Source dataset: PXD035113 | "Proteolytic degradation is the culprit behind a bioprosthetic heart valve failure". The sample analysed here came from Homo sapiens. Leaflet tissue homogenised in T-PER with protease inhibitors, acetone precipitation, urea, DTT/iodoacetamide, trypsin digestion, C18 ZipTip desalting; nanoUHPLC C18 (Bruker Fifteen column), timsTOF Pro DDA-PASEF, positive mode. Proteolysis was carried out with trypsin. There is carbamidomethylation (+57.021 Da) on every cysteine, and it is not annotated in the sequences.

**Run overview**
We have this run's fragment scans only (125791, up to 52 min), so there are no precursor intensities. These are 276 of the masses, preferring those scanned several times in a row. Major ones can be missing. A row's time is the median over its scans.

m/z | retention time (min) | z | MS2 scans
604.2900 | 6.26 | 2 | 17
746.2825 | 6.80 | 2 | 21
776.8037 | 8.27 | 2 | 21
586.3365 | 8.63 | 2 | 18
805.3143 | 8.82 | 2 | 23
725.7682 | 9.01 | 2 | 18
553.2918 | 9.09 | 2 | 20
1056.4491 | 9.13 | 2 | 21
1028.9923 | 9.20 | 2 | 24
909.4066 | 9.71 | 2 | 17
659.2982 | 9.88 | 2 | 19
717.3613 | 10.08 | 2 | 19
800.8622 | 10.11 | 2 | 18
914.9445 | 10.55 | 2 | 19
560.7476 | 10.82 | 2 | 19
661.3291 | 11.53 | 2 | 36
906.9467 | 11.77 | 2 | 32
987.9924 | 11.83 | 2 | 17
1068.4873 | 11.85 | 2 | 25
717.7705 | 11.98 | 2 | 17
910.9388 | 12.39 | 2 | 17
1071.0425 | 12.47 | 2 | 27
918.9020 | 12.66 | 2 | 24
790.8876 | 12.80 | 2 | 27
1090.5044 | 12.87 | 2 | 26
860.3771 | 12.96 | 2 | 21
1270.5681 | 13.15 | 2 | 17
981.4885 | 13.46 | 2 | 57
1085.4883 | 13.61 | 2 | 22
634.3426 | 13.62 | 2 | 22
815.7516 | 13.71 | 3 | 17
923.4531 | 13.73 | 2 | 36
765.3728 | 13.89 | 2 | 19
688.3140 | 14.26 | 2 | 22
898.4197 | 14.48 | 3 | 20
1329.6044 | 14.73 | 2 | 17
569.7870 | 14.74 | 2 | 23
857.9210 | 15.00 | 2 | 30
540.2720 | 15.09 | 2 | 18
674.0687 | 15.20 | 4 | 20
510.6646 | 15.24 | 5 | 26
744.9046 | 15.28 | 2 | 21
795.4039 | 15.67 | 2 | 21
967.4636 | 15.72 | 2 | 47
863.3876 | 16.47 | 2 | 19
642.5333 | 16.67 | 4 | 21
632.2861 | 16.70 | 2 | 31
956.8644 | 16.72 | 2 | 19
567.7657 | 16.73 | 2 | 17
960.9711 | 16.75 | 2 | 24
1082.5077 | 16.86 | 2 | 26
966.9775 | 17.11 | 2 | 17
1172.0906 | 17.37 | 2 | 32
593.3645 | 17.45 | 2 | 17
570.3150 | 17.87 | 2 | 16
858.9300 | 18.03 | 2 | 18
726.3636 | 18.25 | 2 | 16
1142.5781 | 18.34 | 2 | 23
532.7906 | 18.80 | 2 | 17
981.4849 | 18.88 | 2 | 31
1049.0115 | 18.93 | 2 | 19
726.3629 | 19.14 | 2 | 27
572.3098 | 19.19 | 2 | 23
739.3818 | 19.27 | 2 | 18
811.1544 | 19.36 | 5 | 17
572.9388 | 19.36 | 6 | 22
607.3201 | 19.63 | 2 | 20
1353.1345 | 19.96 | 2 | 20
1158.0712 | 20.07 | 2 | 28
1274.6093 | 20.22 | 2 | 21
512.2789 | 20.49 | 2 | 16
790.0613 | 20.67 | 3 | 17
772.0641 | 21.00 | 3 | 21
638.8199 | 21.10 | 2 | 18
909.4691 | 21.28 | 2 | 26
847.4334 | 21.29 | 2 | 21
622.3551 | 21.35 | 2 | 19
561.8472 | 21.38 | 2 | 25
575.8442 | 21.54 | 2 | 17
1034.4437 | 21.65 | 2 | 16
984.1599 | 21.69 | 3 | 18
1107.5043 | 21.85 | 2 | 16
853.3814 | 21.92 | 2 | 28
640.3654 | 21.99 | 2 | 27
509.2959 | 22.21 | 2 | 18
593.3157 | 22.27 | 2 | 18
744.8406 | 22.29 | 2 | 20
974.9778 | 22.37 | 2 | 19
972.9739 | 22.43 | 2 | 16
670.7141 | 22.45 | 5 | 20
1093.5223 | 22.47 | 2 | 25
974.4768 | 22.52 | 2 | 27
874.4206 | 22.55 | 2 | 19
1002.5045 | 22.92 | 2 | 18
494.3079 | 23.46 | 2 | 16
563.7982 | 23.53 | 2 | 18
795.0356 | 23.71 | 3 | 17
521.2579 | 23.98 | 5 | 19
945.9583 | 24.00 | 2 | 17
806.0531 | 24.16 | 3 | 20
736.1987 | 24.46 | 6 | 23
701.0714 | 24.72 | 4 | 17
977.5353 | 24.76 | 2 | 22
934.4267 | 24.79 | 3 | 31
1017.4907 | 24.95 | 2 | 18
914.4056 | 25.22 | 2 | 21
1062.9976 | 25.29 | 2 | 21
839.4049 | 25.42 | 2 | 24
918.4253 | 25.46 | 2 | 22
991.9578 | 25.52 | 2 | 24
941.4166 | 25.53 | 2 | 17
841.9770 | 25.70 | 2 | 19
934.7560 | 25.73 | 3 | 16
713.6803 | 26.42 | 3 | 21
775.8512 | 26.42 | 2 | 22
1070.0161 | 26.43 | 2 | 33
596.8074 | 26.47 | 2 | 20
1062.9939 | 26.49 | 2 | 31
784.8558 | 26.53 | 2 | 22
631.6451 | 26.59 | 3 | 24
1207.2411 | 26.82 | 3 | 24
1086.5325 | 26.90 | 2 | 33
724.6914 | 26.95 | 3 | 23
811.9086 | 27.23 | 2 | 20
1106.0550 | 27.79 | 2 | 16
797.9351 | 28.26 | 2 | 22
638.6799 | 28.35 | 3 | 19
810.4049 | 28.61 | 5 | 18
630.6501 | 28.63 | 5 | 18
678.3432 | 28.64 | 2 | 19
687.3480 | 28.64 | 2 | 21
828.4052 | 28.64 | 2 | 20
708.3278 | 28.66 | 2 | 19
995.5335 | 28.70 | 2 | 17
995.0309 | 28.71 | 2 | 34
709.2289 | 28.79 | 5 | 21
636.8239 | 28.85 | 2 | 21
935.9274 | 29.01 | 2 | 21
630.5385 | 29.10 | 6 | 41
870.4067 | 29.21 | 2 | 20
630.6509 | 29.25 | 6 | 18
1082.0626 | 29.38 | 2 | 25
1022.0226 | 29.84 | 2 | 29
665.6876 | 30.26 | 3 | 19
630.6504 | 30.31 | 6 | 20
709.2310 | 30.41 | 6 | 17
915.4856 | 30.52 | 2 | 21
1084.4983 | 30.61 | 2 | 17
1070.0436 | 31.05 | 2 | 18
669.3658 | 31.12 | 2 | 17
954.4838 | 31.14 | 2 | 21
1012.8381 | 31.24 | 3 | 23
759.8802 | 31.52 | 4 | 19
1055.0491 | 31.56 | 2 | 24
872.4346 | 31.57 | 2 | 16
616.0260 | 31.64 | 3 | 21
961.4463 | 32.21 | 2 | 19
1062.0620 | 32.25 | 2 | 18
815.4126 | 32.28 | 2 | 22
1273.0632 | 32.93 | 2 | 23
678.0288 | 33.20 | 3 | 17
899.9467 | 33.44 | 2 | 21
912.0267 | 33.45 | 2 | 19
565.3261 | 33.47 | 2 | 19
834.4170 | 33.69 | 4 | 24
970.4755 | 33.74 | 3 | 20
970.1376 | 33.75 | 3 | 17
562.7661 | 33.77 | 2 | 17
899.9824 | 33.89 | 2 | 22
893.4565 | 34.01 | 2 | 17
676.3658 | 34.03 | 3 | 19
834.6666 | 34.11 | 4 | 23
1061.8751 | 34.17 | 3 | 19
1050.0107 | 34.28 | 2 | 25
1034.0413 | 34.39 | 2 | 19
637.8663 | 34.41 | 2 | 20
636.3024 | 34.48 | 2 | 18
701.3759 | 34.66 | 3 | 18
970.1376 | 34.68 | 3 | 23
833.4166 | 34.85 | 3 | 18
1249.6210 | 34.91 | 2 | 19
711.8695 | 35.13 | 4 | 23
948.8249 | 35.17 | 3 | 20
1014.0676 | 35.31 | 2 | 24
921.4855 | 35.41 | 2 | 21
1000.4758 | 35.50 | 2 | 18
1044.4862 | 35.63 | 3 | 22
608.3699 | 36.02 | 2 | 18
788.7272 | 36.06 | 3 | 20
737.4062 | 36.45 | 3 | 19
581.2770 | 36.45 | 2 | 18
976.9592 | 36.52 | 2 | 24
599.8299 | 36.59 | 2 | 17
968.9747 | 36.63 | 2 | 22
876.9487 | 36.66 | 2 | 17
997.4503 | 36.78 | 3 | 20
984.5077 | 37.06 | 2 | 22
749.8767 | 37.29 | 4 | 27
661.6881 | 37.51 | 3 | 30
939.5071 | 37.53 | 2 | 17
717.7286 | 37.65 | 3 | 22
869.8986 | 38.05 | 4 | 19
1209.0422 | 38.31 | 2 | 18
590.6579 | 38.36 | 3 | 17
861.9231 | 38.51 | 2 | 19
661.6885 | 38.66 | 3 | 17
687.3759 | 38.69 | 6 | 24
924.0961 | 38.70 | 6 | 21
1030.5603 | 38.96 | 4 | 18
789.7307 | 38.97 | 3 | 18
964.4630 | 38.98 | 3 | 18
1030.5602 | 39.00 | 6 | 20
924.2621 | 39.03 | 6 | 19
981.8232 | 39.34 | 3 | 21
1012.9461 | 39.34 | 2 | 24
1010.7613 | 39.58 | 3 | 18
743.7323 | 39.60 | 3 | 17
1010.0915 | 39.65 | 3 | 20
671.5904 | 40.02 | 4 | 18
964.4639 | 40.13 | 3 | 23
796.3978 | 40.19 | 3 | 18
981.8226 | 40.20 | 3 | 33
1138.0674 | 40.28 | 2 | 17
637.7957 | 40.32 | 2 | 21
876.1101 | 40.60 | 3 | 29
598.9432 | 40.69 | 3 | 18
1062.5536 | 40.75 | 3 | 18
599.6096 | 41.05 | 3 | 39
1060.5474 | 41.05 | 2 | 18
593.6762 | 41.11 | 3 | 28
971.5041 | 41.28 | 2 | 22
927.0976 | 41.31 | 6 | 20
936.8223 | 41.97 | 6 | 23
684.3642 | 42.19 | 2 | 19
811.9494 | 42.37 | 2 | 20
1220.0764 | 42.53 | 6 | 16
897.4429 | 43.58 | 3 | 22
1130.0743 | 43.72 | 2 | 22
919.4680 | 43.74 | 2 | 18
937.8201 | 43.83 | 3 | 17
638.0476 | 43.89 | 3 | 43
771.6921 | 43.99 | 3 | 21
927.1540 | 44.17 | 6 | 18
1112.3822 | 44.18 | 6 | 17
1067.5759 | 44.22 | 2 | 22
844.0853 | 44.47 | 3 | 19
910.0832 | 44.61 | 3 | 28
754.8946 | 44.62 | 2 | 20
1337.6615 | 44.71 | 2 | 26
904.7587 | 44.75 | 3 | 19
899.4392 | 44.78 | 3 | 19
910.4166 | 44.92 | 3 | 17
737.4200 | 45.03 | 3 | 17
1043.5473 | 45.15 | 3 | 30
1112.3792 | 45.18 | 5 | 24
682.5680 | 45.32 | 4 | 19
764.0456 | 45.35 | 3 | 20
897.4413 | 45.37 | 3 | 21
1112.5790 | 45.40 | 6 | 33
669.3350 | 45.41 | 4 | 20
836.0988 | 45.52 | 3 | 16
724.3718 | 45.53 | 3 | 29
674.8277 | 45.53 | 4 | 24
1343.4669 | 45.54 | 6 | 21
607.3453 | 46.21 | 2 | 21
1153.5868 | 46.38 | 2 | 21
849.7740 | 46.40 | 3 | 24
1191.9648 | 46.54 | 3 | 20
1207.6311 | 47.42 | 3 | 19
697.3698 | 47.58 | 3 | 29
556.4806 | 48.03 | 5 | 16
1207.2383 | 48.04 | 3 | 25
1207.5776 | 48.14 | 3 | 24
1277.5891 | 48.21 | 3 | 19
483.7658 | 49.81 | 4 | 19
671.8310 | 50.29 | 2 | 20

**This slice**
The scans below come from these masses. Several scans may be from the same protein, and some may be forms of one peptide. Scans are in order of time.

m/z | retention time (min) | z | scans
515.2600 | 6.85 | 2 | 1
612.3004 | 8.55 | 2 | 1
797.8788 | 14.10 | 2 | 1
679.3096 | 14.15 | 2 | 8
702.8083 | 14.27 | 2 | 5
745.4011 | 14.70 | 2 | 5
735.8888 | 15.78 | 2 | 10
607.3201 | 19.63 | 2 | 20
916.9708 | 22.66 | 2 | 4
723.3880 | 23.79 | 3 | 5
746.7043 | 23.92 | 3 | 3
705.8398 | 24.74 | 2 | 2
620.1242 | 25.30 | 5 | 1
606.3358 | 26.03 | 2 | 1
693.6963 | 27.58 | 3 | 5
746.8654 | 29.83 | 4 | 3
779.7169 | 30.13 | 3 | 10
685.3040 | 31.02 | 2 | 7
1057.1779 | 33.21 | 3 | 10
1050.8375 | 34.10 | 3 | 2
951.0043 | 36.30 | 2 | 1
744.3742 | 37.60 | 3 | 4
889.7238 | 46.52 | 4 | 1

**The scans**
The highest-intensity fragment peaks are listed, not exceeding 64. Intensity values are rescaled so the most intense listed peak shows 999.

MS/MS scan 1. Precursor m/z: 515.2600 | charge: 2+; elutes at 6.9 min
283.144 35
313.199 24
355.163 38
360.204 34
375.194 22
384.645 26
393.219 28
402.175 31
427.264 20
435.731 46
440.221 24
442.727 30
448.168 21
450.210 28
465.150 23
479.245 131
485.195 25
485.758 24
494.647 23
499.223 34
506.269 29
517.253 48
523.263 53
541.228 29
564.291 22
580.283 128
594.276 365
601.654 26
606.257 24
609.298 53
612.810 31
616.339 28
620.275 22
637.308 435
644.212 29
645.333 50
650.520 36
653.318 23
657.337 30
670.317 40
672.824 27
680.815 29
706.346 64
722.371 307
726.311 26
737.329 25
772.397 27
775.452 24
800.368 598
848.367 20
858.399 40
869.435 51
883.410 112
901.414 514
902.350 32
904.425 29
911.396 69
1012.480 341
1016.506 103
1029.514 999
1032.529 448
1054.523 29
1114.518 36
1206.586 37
Explained peaks: 360.204 = y3, 523.263 = y4, 580.283 = y5, 637.308 = y6, 800.368 = y7, 901.414 = y8, 393.219 = b3, 670.317 = b6, 620.275 = y6-17, 883.410 = y8-18, 1029.514 = parent
ID: KTYGGYQGR
Conf.: 99%
Protein: Hyaluronan and proteoglycan link protein 1 (HAPLN1, P10915)

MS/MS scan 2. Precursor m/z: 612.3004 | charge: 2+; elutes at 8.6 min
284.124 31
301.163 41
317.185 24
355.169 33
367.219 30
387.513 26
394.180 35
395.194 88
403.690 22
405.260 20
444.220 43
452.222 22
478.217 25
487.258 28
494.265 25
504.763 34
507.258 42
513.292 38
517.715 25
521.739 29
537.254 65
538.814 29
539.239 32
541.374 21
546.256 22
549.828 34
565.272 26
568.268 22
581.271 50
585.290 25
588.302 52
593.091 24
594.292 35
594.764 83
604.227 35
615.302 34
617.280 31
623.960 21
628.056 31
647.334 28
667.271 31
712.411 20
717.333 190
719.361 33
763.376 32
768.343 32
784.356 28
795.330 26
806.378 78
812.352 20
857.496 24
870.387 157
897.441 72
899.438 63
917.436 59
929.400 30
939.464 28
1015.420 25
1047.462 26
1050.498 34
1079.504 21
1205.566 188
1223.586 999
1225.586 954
Explained peaks: 394.180 = y3, 507.258 = y4, 588.302 = b5, 717.333 = b6, 917.436 = b8, 539.239 = b9(2+), 899.438 = b8-18, 1223.586 = parent
ID: RVCTAELSCK
Conf.: 90%
Protein: Proteoglycan 4 (PRG4, Q92954)

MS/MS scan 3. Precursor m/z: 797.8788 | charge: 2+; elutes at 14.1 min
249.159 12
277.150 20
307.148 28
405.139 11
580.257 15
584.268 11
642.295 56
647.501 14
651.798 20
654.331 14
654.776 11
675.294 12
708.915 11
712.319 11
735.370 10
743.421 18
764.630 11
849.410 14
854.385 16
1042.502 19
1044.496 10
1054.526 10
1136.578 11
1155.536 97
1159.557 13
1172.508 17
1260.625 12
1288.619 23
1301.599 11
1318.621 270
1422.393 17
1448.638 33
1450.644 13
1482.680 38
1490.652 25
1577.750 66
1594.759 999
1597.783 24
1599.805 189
Explained peaks: 307.148 = y2, 642.295 = y5, 1155.536 = y10, 1318.621 = y11, 277.150 = b2, 1054.526 = b9, 1288.619 = b11, 1448.638 = b12, 1301.599 = y11-17, 249.159 = a2, 1260.625 = a11, 1594.759 = parent
ID: IYYNGDKVTYACK
Conf.: 99%
Protein: Coagulation factor XIII B chain (F13B, P05160)

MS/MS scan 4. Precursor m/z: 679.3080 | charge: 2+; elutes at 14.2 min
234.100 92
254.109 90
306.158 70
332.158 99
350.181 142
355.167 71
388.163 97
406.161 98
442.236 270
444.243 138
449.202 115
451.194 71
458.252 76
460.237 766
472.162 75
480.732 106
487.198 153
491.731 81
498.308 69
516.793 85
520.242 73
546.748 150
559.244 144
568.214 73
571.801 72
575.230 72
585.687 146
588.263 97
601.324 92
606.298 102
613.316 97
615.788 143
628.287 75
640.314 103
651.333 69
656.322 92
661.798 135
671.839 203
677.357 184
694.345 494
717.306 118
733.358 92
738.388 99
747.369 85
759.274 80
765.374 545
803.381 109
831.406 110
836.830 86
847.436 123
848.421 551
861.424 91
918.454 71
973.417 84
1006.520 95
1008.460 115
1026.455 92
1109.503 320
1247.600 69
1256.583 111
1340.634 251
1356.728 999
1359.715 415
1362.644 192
Explained peaks: no ion series assigned
ID: unassigned

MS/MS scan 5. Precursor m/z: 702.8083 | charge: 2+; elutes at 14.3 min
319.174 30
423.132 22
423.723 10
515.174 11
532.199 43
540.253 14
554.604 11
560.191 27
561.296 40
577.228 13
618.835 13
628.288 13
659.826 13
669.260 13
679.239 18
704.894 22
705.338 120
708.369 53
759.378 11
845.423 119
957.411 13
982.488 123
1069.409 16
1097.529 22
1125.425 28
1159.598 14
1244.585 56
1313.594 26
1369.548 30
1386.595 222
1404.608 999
Explained peaks: 319.174 = y3, 561.296 = y5, 708.369 = y6, 845.423 = y7, 982.488 = y8, 1097.529 = y9, 1244.585 = y10, 423.132 = b3, 560.191 = b4, 957.411 = b7, 540.253 = y9-18(2+), 679.239 = b5-18, 532.199 = a4, 1404.608 = parent
ID: CFDHHFLEGSR
Conf.: 99%
Protein: Coagulation factor XIII B chain (F13B, P05160)

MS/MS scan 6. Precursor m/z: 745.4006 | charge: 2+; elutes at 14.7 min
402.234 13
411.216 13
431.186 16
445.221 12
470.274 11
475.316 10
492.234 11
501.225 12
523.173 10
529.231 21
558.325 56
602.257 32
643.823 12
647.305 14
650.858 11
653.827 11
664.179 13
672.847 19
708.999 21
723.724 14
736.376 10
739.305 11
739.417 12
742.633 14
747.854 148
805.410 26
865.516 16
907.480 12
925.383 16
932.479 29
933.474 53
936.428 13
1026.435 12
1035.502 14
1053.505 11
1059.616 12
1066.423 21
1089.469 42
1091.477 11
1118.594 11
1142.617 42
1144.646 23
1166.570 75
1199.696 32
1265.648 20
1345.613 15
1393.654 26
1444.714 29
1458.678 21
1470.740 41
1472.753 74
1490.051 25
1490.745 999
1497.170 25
Explained peaks: 558.325 = y5, 865.516 = y8, 1059.616 = y10, 431.186 = b3, 932.479 = b8, 1142.617 = b10
ID: NRCPPPPLPINSK
Conf.: 90%
Protein: Coagulation factor XIII B chain (F13B, P05160)

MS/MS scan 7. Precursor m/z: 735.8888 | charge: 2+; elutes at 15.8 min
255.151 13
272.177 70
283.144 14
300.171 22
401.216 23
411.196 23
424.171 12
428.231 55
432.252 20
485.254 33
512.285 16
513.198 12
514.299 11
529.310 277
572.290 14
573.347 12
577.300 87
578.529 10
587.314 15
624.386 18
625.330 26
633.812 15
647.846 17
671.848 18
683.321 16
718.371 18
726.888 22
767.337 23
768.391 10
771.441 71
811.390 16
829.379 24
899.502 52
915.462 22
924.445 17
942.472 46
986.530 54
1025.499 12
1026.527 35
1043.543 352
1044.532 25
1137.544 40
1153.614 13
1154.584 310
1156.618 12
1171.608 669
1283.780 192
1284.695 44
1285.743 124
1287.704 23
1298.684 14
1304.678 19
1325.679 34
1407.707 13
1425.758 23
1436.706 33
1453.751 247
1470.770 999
Explained peaks: 432.252 = y3, 529.310 = y4, 771.441 = y6, 899.502 = y7, 986.530 = y8, 1043.543 = y9, 1171.608 = y10, 1284.695 = y11, 300.171 = b2, 428.231 = b3, 485.254 = b4, 572.290 = b5, 829.379 = b7, 942.472 = b8, 512.285 = y4-17, 624.386 = y5-18, 1026.527 = y9-17, 1153.614 = y10-18, 1154.584 = y10-17, 577.300 = y10-18(2+), 411.196 = b3-17, 683.321 = b6-17, 924.445 = b8-18, 272.177 = a2, 726.888 = parent-18(2+), 1470.770 = parent
ID: WLQGSQELPREK
Conf.: 99%
Protein: Immunoglobulin heavy constant alpha 1 (IGHA1, P01876) (or a close relative)

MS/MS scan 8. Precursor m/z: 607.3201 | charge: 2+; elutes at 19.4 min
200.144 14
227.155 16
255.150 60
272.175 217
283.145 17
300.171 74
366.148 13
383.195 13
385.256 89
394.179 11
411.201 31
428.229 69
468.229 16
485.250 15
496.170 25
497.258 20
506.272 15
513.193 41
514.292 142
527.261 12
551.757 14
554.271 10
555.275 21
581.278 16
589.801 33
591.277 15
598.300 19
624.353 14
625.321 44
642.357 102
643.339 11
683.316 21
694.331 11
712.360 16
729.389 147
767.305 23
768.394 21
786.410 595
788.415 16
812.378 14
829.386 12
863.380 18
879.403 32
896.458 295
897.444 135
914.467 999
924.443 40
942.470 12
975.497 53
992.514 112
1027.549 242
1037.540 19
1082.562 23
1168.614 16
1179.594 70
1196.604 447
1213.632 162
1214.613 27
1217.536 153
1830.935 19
Compared with scan 7, the neutral mass is about 257.14 Da lighter. Shared peaks include scan 7's b2, b3, b4, b7 and b8. Moved by the same mass: scan 7's y4 to 272.175 (y2 here), y7 to 642.357 (y5 here), y8 to 729.389 (y6 here), y9 to 786.410 (y7 here), y10 to 914.467 (y8 here).
Explained peaks: 272.175 = y2, 385.256 = y3, 642.357 = y5, 729.389 = y6, 786.410 = y7, 914.467 = y8, 1027.549 = y9, 300.171 = b2, 428.229 = b3, 485.250 = b4, 829.386 = b7, 942.470 = b8, 624.353 = y5-18, 712.360 = y6-17, 768.394 = y7-18, 896.458 = y8-18, 897.444 = y8-17, 411.201 = b3-17, 468.229 = b4-17, 554.271 = b5-18, 683.316 = b6-17, 1213.632 = parent
ID: WLQGSQELPR
Conf.: 99%
Protein: Immunoglobulin heavy constant alpha 1 (IGHA1, P01876) (or a close relative)

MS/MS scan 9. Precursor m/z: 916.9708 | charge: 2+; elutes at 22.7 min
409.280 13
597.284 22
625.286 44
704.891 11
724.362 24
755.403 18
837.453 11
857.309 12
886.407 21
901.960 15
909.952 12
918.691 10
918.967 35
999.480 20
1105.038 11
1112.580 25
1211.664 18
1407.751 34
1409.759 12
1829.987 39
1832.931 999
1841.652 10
Explained peaks: no ion series assigned
ID: unassigned

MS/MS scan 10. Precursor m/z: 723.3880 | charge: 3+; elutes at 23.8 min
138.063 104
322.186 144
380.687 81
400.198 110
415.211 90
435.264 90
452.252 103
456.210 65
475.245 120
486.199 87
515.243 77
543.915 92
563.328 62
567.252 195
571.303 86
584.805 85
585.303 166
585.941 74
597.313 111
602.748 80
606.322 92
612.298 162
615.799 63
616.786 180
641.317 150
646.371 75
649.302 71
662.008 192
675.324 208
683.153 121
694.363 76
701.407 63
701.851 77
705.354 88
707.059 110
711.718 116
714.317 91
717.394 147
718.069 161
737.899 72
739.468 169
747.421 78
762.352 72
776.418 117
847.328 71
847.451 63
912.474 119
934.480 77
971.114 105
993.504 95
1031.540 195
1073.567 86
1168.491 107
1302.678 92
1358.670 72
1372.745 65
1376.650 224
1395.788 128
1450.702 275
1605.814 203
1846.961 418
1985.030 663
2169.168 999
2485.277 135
Explained peaks: 475.245 = y4, 675.324 = y6, 1605.814 = y15, 1846.961 = y17, 662.008 = y18(3+), 322.186 = b3, 435.264 = b4, 563.328 = b5, 934.480 = b9, 1031.540 = b10, 584.805 = b11(2+), 747.421 = b14(2+), 847.451 = b16(2+), 694.363 = y13-18(2+), 717.394 = parent-18(3+)
ID: AIHIQAENGPHLLVEAEQAK
Conf.: 90%
Protein: Hyaluronan and proteoglycan link protein 1 (HAPLN1, P10915)

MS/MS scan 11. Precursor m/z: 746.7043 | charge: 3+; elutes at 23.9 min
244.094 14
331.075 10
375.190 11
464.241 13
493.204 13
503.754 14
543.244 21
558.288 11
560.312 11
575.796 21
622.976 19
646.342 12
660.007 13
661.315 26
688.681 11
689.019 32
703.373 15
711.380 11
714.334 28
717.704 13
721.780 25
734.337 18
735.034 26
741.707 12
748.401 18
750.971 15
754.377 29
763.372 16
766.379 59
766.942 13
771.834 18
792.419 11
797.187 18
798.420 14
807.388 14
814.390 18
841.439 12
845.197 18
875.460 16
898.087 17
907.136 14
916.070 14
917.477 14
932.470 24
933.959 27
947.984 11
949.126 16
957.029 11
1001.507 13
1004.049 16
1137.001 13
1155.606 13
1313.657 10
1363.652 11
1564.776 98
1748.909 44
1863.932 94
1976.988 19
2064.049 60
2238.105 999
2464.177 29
Explained peaks: 754.377 = y12(2+), 1564.776 = y13, 1748.909 = y15, 1863.932 = y16, 932.470 = y16(2+), 1976.988 = y17, 2064.049 = y18, 717.704 = y19(3+), 375.190 = b4, 244.094 = b3-18, 543.244 = b6-18, 2238.105 = parent
ID: SSSLDALGPTRKEEEASFWK
Conf.: 90%
Protein: Uncharacterized protein C1orf198 (C1orf198, Q9H425)

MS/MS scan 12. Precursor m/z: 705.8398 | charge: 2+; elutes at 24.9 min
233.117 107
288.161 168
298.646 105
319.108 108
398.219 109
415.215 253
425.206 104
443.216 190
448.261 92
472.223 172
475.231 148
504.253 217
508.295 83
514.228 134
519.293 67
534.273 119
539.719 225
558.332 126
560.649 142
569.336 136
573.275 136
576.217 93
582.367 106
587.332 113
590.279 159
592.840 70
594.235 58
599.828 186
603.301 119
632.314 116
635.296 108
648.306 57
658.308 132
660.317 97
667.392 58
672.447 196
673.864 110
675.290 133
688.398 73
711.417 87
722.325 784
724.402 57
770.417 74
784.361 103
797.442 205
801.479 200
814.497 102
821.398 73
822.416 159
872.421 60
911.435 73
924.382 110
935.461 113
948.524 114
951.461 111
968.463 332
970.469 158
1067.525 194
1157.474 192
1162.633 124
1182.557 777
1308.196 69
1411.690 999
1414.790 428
Explained peaks: 504.253 = y4, 635.296 = y5, 722.325 = y6, 821.398 = y7, 968.463 = y8, 1067.525 = y9, 534.273 = y9(2+), 1182.557 = y10, 443.216 = b4, 590.279 = b5, 632.314 = y11-18(2+), 425.206 = b4-18, 415.215 = a4
ID: EVDVFVSMGYHK
Conf.: 99%
Protein: Hyaluronan and proteoglycan link protein 1 (HAPLN1, P10915)

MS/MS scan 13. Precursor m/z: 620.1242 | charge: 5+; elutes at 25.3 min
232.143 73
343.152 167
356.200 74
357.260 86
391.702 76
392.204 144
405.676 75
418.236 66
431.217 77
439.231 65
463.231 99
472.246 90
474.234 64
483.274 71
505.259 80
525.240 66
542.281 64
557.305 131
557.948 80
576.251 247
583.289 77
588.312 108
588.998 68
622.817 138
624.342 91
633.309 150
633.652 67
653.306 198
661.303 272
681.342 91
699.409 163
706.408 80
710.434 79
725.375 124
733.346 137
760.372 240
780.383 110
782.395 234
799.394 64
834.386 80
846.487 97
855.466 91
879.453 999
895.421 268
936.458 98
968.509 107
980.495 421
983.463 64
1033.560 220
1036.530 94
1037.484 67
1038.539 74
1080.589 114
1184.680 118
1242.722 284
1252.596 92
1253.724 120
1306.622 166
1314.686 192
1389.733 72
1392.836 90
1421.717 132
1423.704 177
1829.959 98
Explained peaks: 588.312 = y5, 725.375 = y6, 782.395 = y7, 391.702 = y7(2+), 879.453 = y8, 980.495 = y9, 661.303 = b6, 760.372 = b7, 1036.530 = b9, 583.289 = b10(2+), 653.306 = b12(2+), 624.342 = b17(3+), 633.309 = a6
ID: ALSDHHVYLEGT[-18.0106]LLKPNM[+15.9949]VTPGHACPIK
Conf.: 20%
Alternative assignments: ALSDHHVYLEGT[-18.0106]LLKP[+15.9949]NMVTPGHACPIK, probability 10%
Protein: Fructose-bisphosphate aldolase C (ALDOC, P09972), if the peptide is right

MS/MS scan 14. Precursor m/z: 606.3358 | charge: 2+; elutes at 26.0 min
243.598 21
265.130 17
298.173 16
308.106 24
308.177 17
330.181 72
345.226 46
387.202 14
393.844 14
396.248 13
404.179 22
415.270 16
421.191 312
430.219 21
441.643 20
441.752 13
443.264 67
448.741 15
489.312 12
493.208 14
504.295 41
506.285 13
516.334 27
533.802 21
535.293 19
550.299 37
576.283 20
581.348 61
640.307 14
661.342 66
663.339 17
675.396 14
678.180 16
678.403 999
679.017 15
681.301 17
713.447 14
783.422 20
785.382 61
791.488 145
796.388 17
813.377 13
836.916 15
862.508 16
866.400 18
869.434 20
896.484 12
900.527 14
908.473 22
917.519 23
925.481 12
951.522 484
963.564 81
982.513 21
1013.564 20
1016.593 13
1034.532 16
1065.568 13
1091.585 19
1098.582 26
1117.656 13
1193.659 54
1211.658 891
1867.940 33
Explained peaks: 345.226 = y3, 581.348 = y5, 678.403 = y6, 791.488 = y7, 396.248 = y7(2+), 951.522 = y8, 1098.582 = y9, 421.191 = b3, 308.106 = int. FC, 504.295 = int. PVHGI
ID: LFCIPVHGIR
Conf.: 90%
Protein: Inositol monophosphatase 1 (IMPA1, P29218)

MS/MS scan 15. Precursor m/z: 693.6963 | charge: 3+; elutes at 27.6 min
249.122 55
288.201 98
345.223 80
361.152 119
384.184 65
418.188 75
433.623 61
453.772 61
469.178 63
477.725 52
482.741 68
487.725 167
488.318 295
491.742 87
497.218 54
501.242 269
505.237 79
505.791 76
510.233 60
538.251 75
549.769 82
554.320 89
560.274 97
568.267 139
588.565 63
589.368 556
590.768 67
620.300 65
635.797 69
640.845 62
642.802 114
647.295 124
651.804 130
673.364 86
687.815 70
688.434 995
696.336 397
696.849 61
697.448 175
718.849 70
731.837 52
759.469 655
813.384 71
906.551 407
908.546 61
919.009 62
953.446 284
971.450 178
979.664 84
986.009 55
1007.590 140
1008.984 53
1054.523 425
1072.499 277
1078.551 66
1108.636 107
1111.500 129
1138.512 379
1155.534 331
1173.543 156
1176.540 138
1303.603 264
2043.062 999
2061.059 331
Explained peaks: 288.201 = y2, 488.318 = y4, 589.368 = y5, 688.434 = y6, 759.469 = y7, 906.551 = y8, 453.772 = y8(2+), 1007.590 = y9, 1108.636 = y10, 501.242 = b4, 813.384 = b7, 971.450 = b9, 1072.499 = b10, 1173.543 = b11, 696.336 = b13(2+), 953.446 = b9-18, 477.725 = b9-17(2+), 1155.534 = b11-18, 1303.603 = b12-17, 651.804 = b12-18(2+), 687.815 = b13-17(2+), 249.122 = int. TF
ID: SRQEPSQGTTTFAVTSILR
Conf.: 99%
Protein: Immunoglobulin heavy constant alpha 1 (IGHA1, P01876)

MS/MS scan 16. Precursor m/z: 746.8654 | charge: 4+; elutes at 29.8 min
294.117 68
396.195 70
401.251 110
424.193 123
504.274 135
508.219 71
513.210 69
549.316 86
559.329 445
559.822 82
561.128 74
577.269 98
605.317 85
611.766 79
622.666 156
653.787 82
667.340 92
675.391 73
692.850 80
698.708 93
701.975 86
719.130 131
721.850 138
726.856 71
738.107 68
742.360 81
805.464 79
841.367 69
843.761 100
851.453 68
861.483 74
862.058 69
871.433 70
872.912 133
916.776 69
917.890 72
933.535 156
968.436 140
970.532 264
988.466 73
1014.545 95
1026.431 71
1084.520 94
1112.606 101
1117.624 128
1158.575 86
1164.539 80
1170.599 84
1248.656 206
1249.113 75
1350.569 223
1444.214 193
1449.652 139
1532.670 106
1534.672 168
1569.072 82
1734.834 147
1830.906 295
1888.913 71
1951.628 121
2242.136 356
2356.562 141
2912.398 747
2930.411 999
Explained peaks: no ion series assigned
ID: unassigned

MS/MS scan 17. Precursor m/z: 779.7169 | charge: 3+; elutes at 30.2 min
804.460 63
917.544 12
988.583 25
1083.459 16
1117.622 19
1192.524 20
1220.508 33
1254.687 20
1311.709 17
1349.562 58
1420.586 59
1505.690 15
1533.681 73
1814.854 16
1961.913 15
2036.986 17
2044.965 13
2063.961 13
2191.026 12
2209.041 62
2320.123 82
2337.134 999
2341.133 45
Explained peaks: 804.460 = y7, 917.544 = y8, 988.583 = y9, 1117.622 = y10, 1254.687 = y11, 1311.709 = y12, 2036.986 = y18, 2209.041 = y20, 1083.459 = b10, 1220.508 = b11, 1349.562 = b12, 1420.586 = b13, 1533.681 = b14, 1814.854 = b17, 1961.913 = b18, 2191.026 = b20, 2044.965 = b19-18, 1192.524 = a11, 1505.690 = a14, 2337.134 = parent
ID: KGDTFSCMVGHEALPLAFTQK
Conf.: 99%
Protein: Immunoglobulin heavy constant alpha 1 (IGHA1, P01876)

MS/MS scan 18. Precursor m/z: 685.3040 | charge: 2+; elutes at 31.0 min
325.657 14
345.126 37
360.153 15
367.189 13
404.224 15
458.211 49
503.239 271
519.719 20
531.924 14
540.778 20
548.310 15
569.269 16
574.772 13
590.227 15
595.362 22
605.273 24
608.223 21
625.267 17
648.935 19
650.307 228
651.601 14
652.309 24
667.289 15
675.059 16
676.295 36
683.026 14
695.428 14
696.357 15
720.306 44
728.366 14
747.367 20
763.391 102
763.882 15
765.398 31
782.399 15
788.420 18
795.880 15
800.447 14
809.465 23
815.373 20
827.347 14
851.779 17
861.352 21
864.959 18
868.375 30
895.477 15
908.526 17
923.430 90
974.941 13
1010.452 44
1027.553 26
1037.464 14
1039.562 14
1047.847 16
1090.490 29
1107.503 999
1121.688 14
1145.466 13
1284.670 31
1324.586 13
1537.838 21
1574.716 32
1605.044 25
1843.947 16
Explained peaks: 503.239 = y4, 650.307 = y5, 325.657 = y5(2+), 763.391 = y6, 923.430 = y7, 1010.452 = y8, 1107.503 = y9, 360.153 = b3, 720.306 = b6, 676.295 = parent-18(2+), 605.273 = int. PSCLF
ID: FDPSCLFPACR
Conf.: 99%
Protein: Carbonic anhydrase 3 (CA3, P07451)

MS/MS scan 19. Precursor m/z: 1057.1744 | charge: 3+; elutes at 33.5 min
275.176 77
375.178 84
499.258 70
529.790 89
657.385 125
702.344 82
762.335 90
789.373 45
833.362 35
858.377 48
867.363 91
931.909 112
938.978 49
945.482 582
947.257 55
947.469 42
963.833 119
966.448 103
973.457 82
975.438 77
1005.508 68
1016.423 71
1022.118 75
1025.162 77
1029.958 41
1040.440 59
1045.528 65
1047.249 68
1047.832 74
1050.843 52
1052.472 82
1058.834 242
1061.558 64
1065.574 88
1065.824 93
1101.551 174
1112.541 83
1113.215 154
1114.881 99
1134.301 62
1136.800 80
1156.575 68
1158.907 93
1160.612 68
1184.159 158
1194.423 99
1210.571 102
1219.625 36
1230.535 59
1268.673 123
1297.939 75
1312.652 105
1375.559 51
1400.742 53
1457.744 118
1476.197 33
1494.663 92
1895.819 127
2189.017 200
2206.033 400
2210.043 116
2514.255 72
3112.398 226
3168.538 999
Explained peaks: 275.176 = y3, 945.482 = y9, 529.790 = y10(2+), 1400.742 = y13, 1156.575 = y22(2+), 858.377 = b8, 1230.535 = b12, 1494.663 = b14, 1375.559 = b13-18
ID: N[+0.9840]FPPSQDASGDLYTTSSQLTLPATQCLAGK
Conf.: 40%
Alternative assignments: NFPPSQ[+0.9840]DASGDLYTTSSQLTLPATQCLAGK, probability 15%
Protein: Immunoglobulin heavy constant alpha 1 (IGHA1, P01876), if the peptide is right

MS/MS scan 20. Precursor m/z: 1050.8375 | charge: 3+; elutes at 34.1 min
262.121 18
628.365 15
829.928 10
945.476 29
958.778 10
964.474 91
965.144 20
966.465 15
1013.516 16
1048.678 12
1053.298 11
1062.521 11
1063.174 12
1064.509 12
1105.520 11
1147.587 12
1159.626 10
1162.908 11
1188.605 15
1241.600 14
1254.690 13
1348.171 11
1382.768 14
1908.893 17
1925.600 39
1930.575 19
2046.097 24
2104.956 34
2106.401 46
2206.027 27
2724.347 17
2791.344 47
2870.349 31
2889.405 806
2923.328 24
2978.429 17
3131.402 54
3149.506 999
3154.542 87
Explained peaks: no ion series assigned
ID: unknown

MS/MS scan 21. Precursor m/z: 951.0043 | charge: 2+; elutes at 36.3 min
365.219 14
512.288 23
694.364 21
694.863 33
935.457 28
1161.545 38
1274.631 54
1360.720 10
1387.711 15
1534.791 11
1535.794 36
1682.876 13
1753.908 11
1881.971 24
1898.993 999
Explained peaks: 1161.545 = b9, 1274.631 = b10
ID: RHFTIDDFEIGRPLGK
Conf.: 60%
Protein: Aurora kinase B (AURKB, Q96GD4), if the peptide is right

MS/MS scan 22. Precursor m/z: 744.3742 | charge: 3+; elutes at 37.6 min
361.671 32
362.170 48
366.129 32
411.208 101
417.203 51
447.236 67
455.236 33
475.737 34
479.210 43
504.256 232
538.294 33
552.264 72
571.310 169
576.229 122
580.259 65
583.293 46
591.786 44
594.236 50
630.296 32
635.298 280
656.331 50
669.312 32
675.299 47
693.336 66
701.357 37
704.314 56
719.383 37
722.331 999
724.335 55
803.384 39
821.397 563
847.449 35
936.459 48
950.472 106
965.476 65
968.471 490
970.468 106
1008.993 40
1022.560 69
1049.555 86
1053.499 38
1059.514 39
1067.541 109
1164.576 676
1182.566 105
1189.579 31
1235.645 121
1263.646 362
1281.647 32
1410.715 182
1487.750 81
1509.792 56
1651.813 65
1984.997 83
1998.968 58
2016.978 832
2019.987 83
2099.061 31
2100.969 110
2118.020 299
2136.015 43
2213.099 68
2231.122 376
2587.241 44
Compared with scan 12, the neutral mass is about 820.44 Da heavier. The peaks in common include scan 12's y4, y5, y6, y7, y8, y9 and y10. Shifted by that mass: scan 12's b4 to 1263.646 (b11 here), b5 to 1410.715 (b12 here).
Explained peaks: 447.236 = y3, 504.256 = y4, 635.298 = y5, 722.331 = y6, 361.671 = y6(2+), 821.397 = y7, 411.208 = y7(2+), 968.471 = y8, 1067.541 = y9, 1182.566 = y10, 591.786 = y10(2+), 1281.647 = y11, 965.476 = y16(2+), 2016.978 = y17, 1008.993 = y17(2+), 2118.020 = y18, 1059.514 = y18(2+), 417.203 = b4, 580.259 = b5, 693.336 = b6, 950.472 = b8, 475.737 = b8(2+), 1049.555 = b9, 1164.576 = b10, 1263.646 = b11, 1410.715 = b12, 1509.792 = b13, 704.314 = y6-18, 803.384 = y7-18, 1998.968 = y17-18, 2100.969 = y18-17, 552.264 = a5, 2231.122 = parent, 362.170 = int. DVF, 366.129 = int. SDY
ID: LTSDYLKEVDVFVSMGYHK
Conf.: 99%
Protein: Hyaluronan and proteoglycan link protein 1 (HAPLN1, P10915)

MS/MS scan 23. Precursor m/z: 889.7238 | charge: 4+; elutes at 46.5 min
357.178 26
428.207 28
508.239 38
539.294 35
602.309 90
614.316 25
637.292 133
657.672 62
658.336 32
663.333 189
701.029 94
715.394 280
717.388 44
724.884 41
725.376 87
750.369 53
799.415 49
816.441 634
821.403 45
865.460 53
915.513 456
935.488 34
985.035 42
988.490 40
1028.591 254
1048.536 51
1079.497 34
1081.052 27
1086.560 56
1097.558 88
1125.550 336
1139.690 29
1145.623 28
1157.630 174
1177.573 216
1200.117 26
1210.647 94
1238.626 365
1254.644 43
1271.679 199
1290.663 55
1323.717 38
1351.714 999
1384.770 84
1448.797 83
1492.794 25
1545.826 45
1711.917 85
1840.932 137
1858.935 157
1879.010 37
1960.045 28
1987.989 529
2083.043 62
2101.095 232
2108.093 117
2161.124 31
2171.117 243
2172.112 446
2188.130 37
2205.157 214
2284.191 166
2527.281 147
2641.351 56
Explained peaks: 602.309 = y5, 715.394 = y6, 816.441 = y7, 915.513 = y8, 1028.591 = y9, 1157.630 = y10, 1271.679 = y11, 1384.770 = y12, 2108.093 = y19, 2205.157 = y20, 663.333 = b6, 988.490 = b9, 1125.550 = b10, 1238.626 = b11, 1351.714 = b12, 724.884 = b13(2+), 1545.826 = b14, 865.460 = b16(2+), 1858.935 = b17, 1987.989 = b18, 2101.095 = b19, 701.029 = b19(3+), 2172.112 = b20, 1086.560 = b20(2+), 1200.117 = b22(2+), 2641.351 = b24, 799.415 = y7-17, 1254.644 = y11-17, 2188.130 = y20-17, 1711.917 = b16-18, 1840.932 = b17-18, 2083.043 = b19-18, 1097.558 = a10, 1323.717 = a12, 357.178 = int. LNE, 508.239 = int. PPPSE
ID: SGNTFRPEVHLLPPPSEELALNELVTLT[-18.0106]CLAR
Conf.: 85%
Protein: Immunoglobulin heavy constant alpha 1 (IGHA1, P01876) (or a close relative)

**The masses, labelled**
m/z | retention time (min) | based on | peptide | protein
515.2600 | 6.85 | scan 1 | KTYGGYQGR | HAPLN1
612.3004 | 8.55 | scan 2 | RVCTAELSCK | PRG4
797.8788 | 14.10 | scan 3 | IYYNGDKVTYACK | F13B
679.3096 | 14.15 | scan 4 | unlabelled | -
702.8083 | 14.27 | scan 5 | CFDHHFLEGSR | F13B
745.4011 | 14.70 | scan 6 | NRCPPPPLPINSK | F13B
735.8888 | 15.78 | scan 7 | WLQGSQELPREK | IGHA1 (or a close relative)
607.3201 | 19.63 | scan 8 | WLQGSQELPR | IGHA1 (or a close relative)
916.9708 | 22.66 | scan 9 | unlabelled | -
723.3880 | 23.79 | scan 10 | AIHIQAENGPHLLVEAEQAK | HAPLN1
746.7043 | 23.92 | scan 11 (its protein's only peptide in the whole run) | SSSLDALGPTRKEEEASFWK | C1orf198 (rests on one peptide)
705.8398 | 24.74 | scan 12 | EVDVFVSMGYHK | HAPLN1
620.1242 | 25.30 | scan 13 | ALSDHHVYLEGT[-18.0106]LLKPNM[+15.9949]VTPGHACPIK (only a guess) | ALDOC, if the peptide is right
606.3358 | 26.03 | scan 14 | LFCIPVHGIR | IMPA1
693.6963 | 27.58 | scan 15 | SRQEPSQGTTTFAVTSILR | IGHA1
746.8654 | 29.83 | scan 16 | unlabelled | -
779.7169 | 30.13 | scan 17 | KGDTFSCMVGHEALPLAFTQK | IGHA1
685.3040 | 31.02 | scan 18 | FDPSCLFPACR | CA3
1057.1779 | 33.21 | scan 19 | N[+0.9840]FPPSQDASGDLYTTSSQLTLPATQCLAGK (only a guess) | IGHA1, if the peptide is right
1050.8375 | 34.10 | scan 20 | unlabelled | -
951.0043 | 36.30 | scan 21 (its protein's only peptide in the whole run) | RHFTIDDFEIGRPLGK (uncertain) | AURKB, if the peptide is right (rests on one peptide)
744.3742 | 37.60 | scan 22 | LTSDYLKEVDVFVSMGYHK | HAPLN1
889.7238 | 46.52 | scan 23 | SGNTFRPEVHLLPPPSEELALNELVTLT[-18.0106]CLAR | IGHA1 (or a close relative)

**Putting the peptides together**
- Scans 1, 10, 12 and 22: 4 peptides of Hyaluronan and proteoglycan link protein 1 (HAPLN1, P10915). These scans cover residues 29-48 and 84-111 of its 354 residues.
- Scans 3, 5 and 6: 3 peptides of Coagulation factor XIII B chain (F13B, P05160). These scans cover residues 272-284, 353-365 and 553-563 of its 661 residues.
- Scans 7, 8, 15, 17 and 23: 5 peptides of Immunoglobulin heavy constant alpha 1 (IGHA1, P01876). These scans cover residues 222-253, 264-275, 281-299 and 307-327 of its 398 residues. 3 of the peptides could also come from a close relative. Scan 19 may belong here too.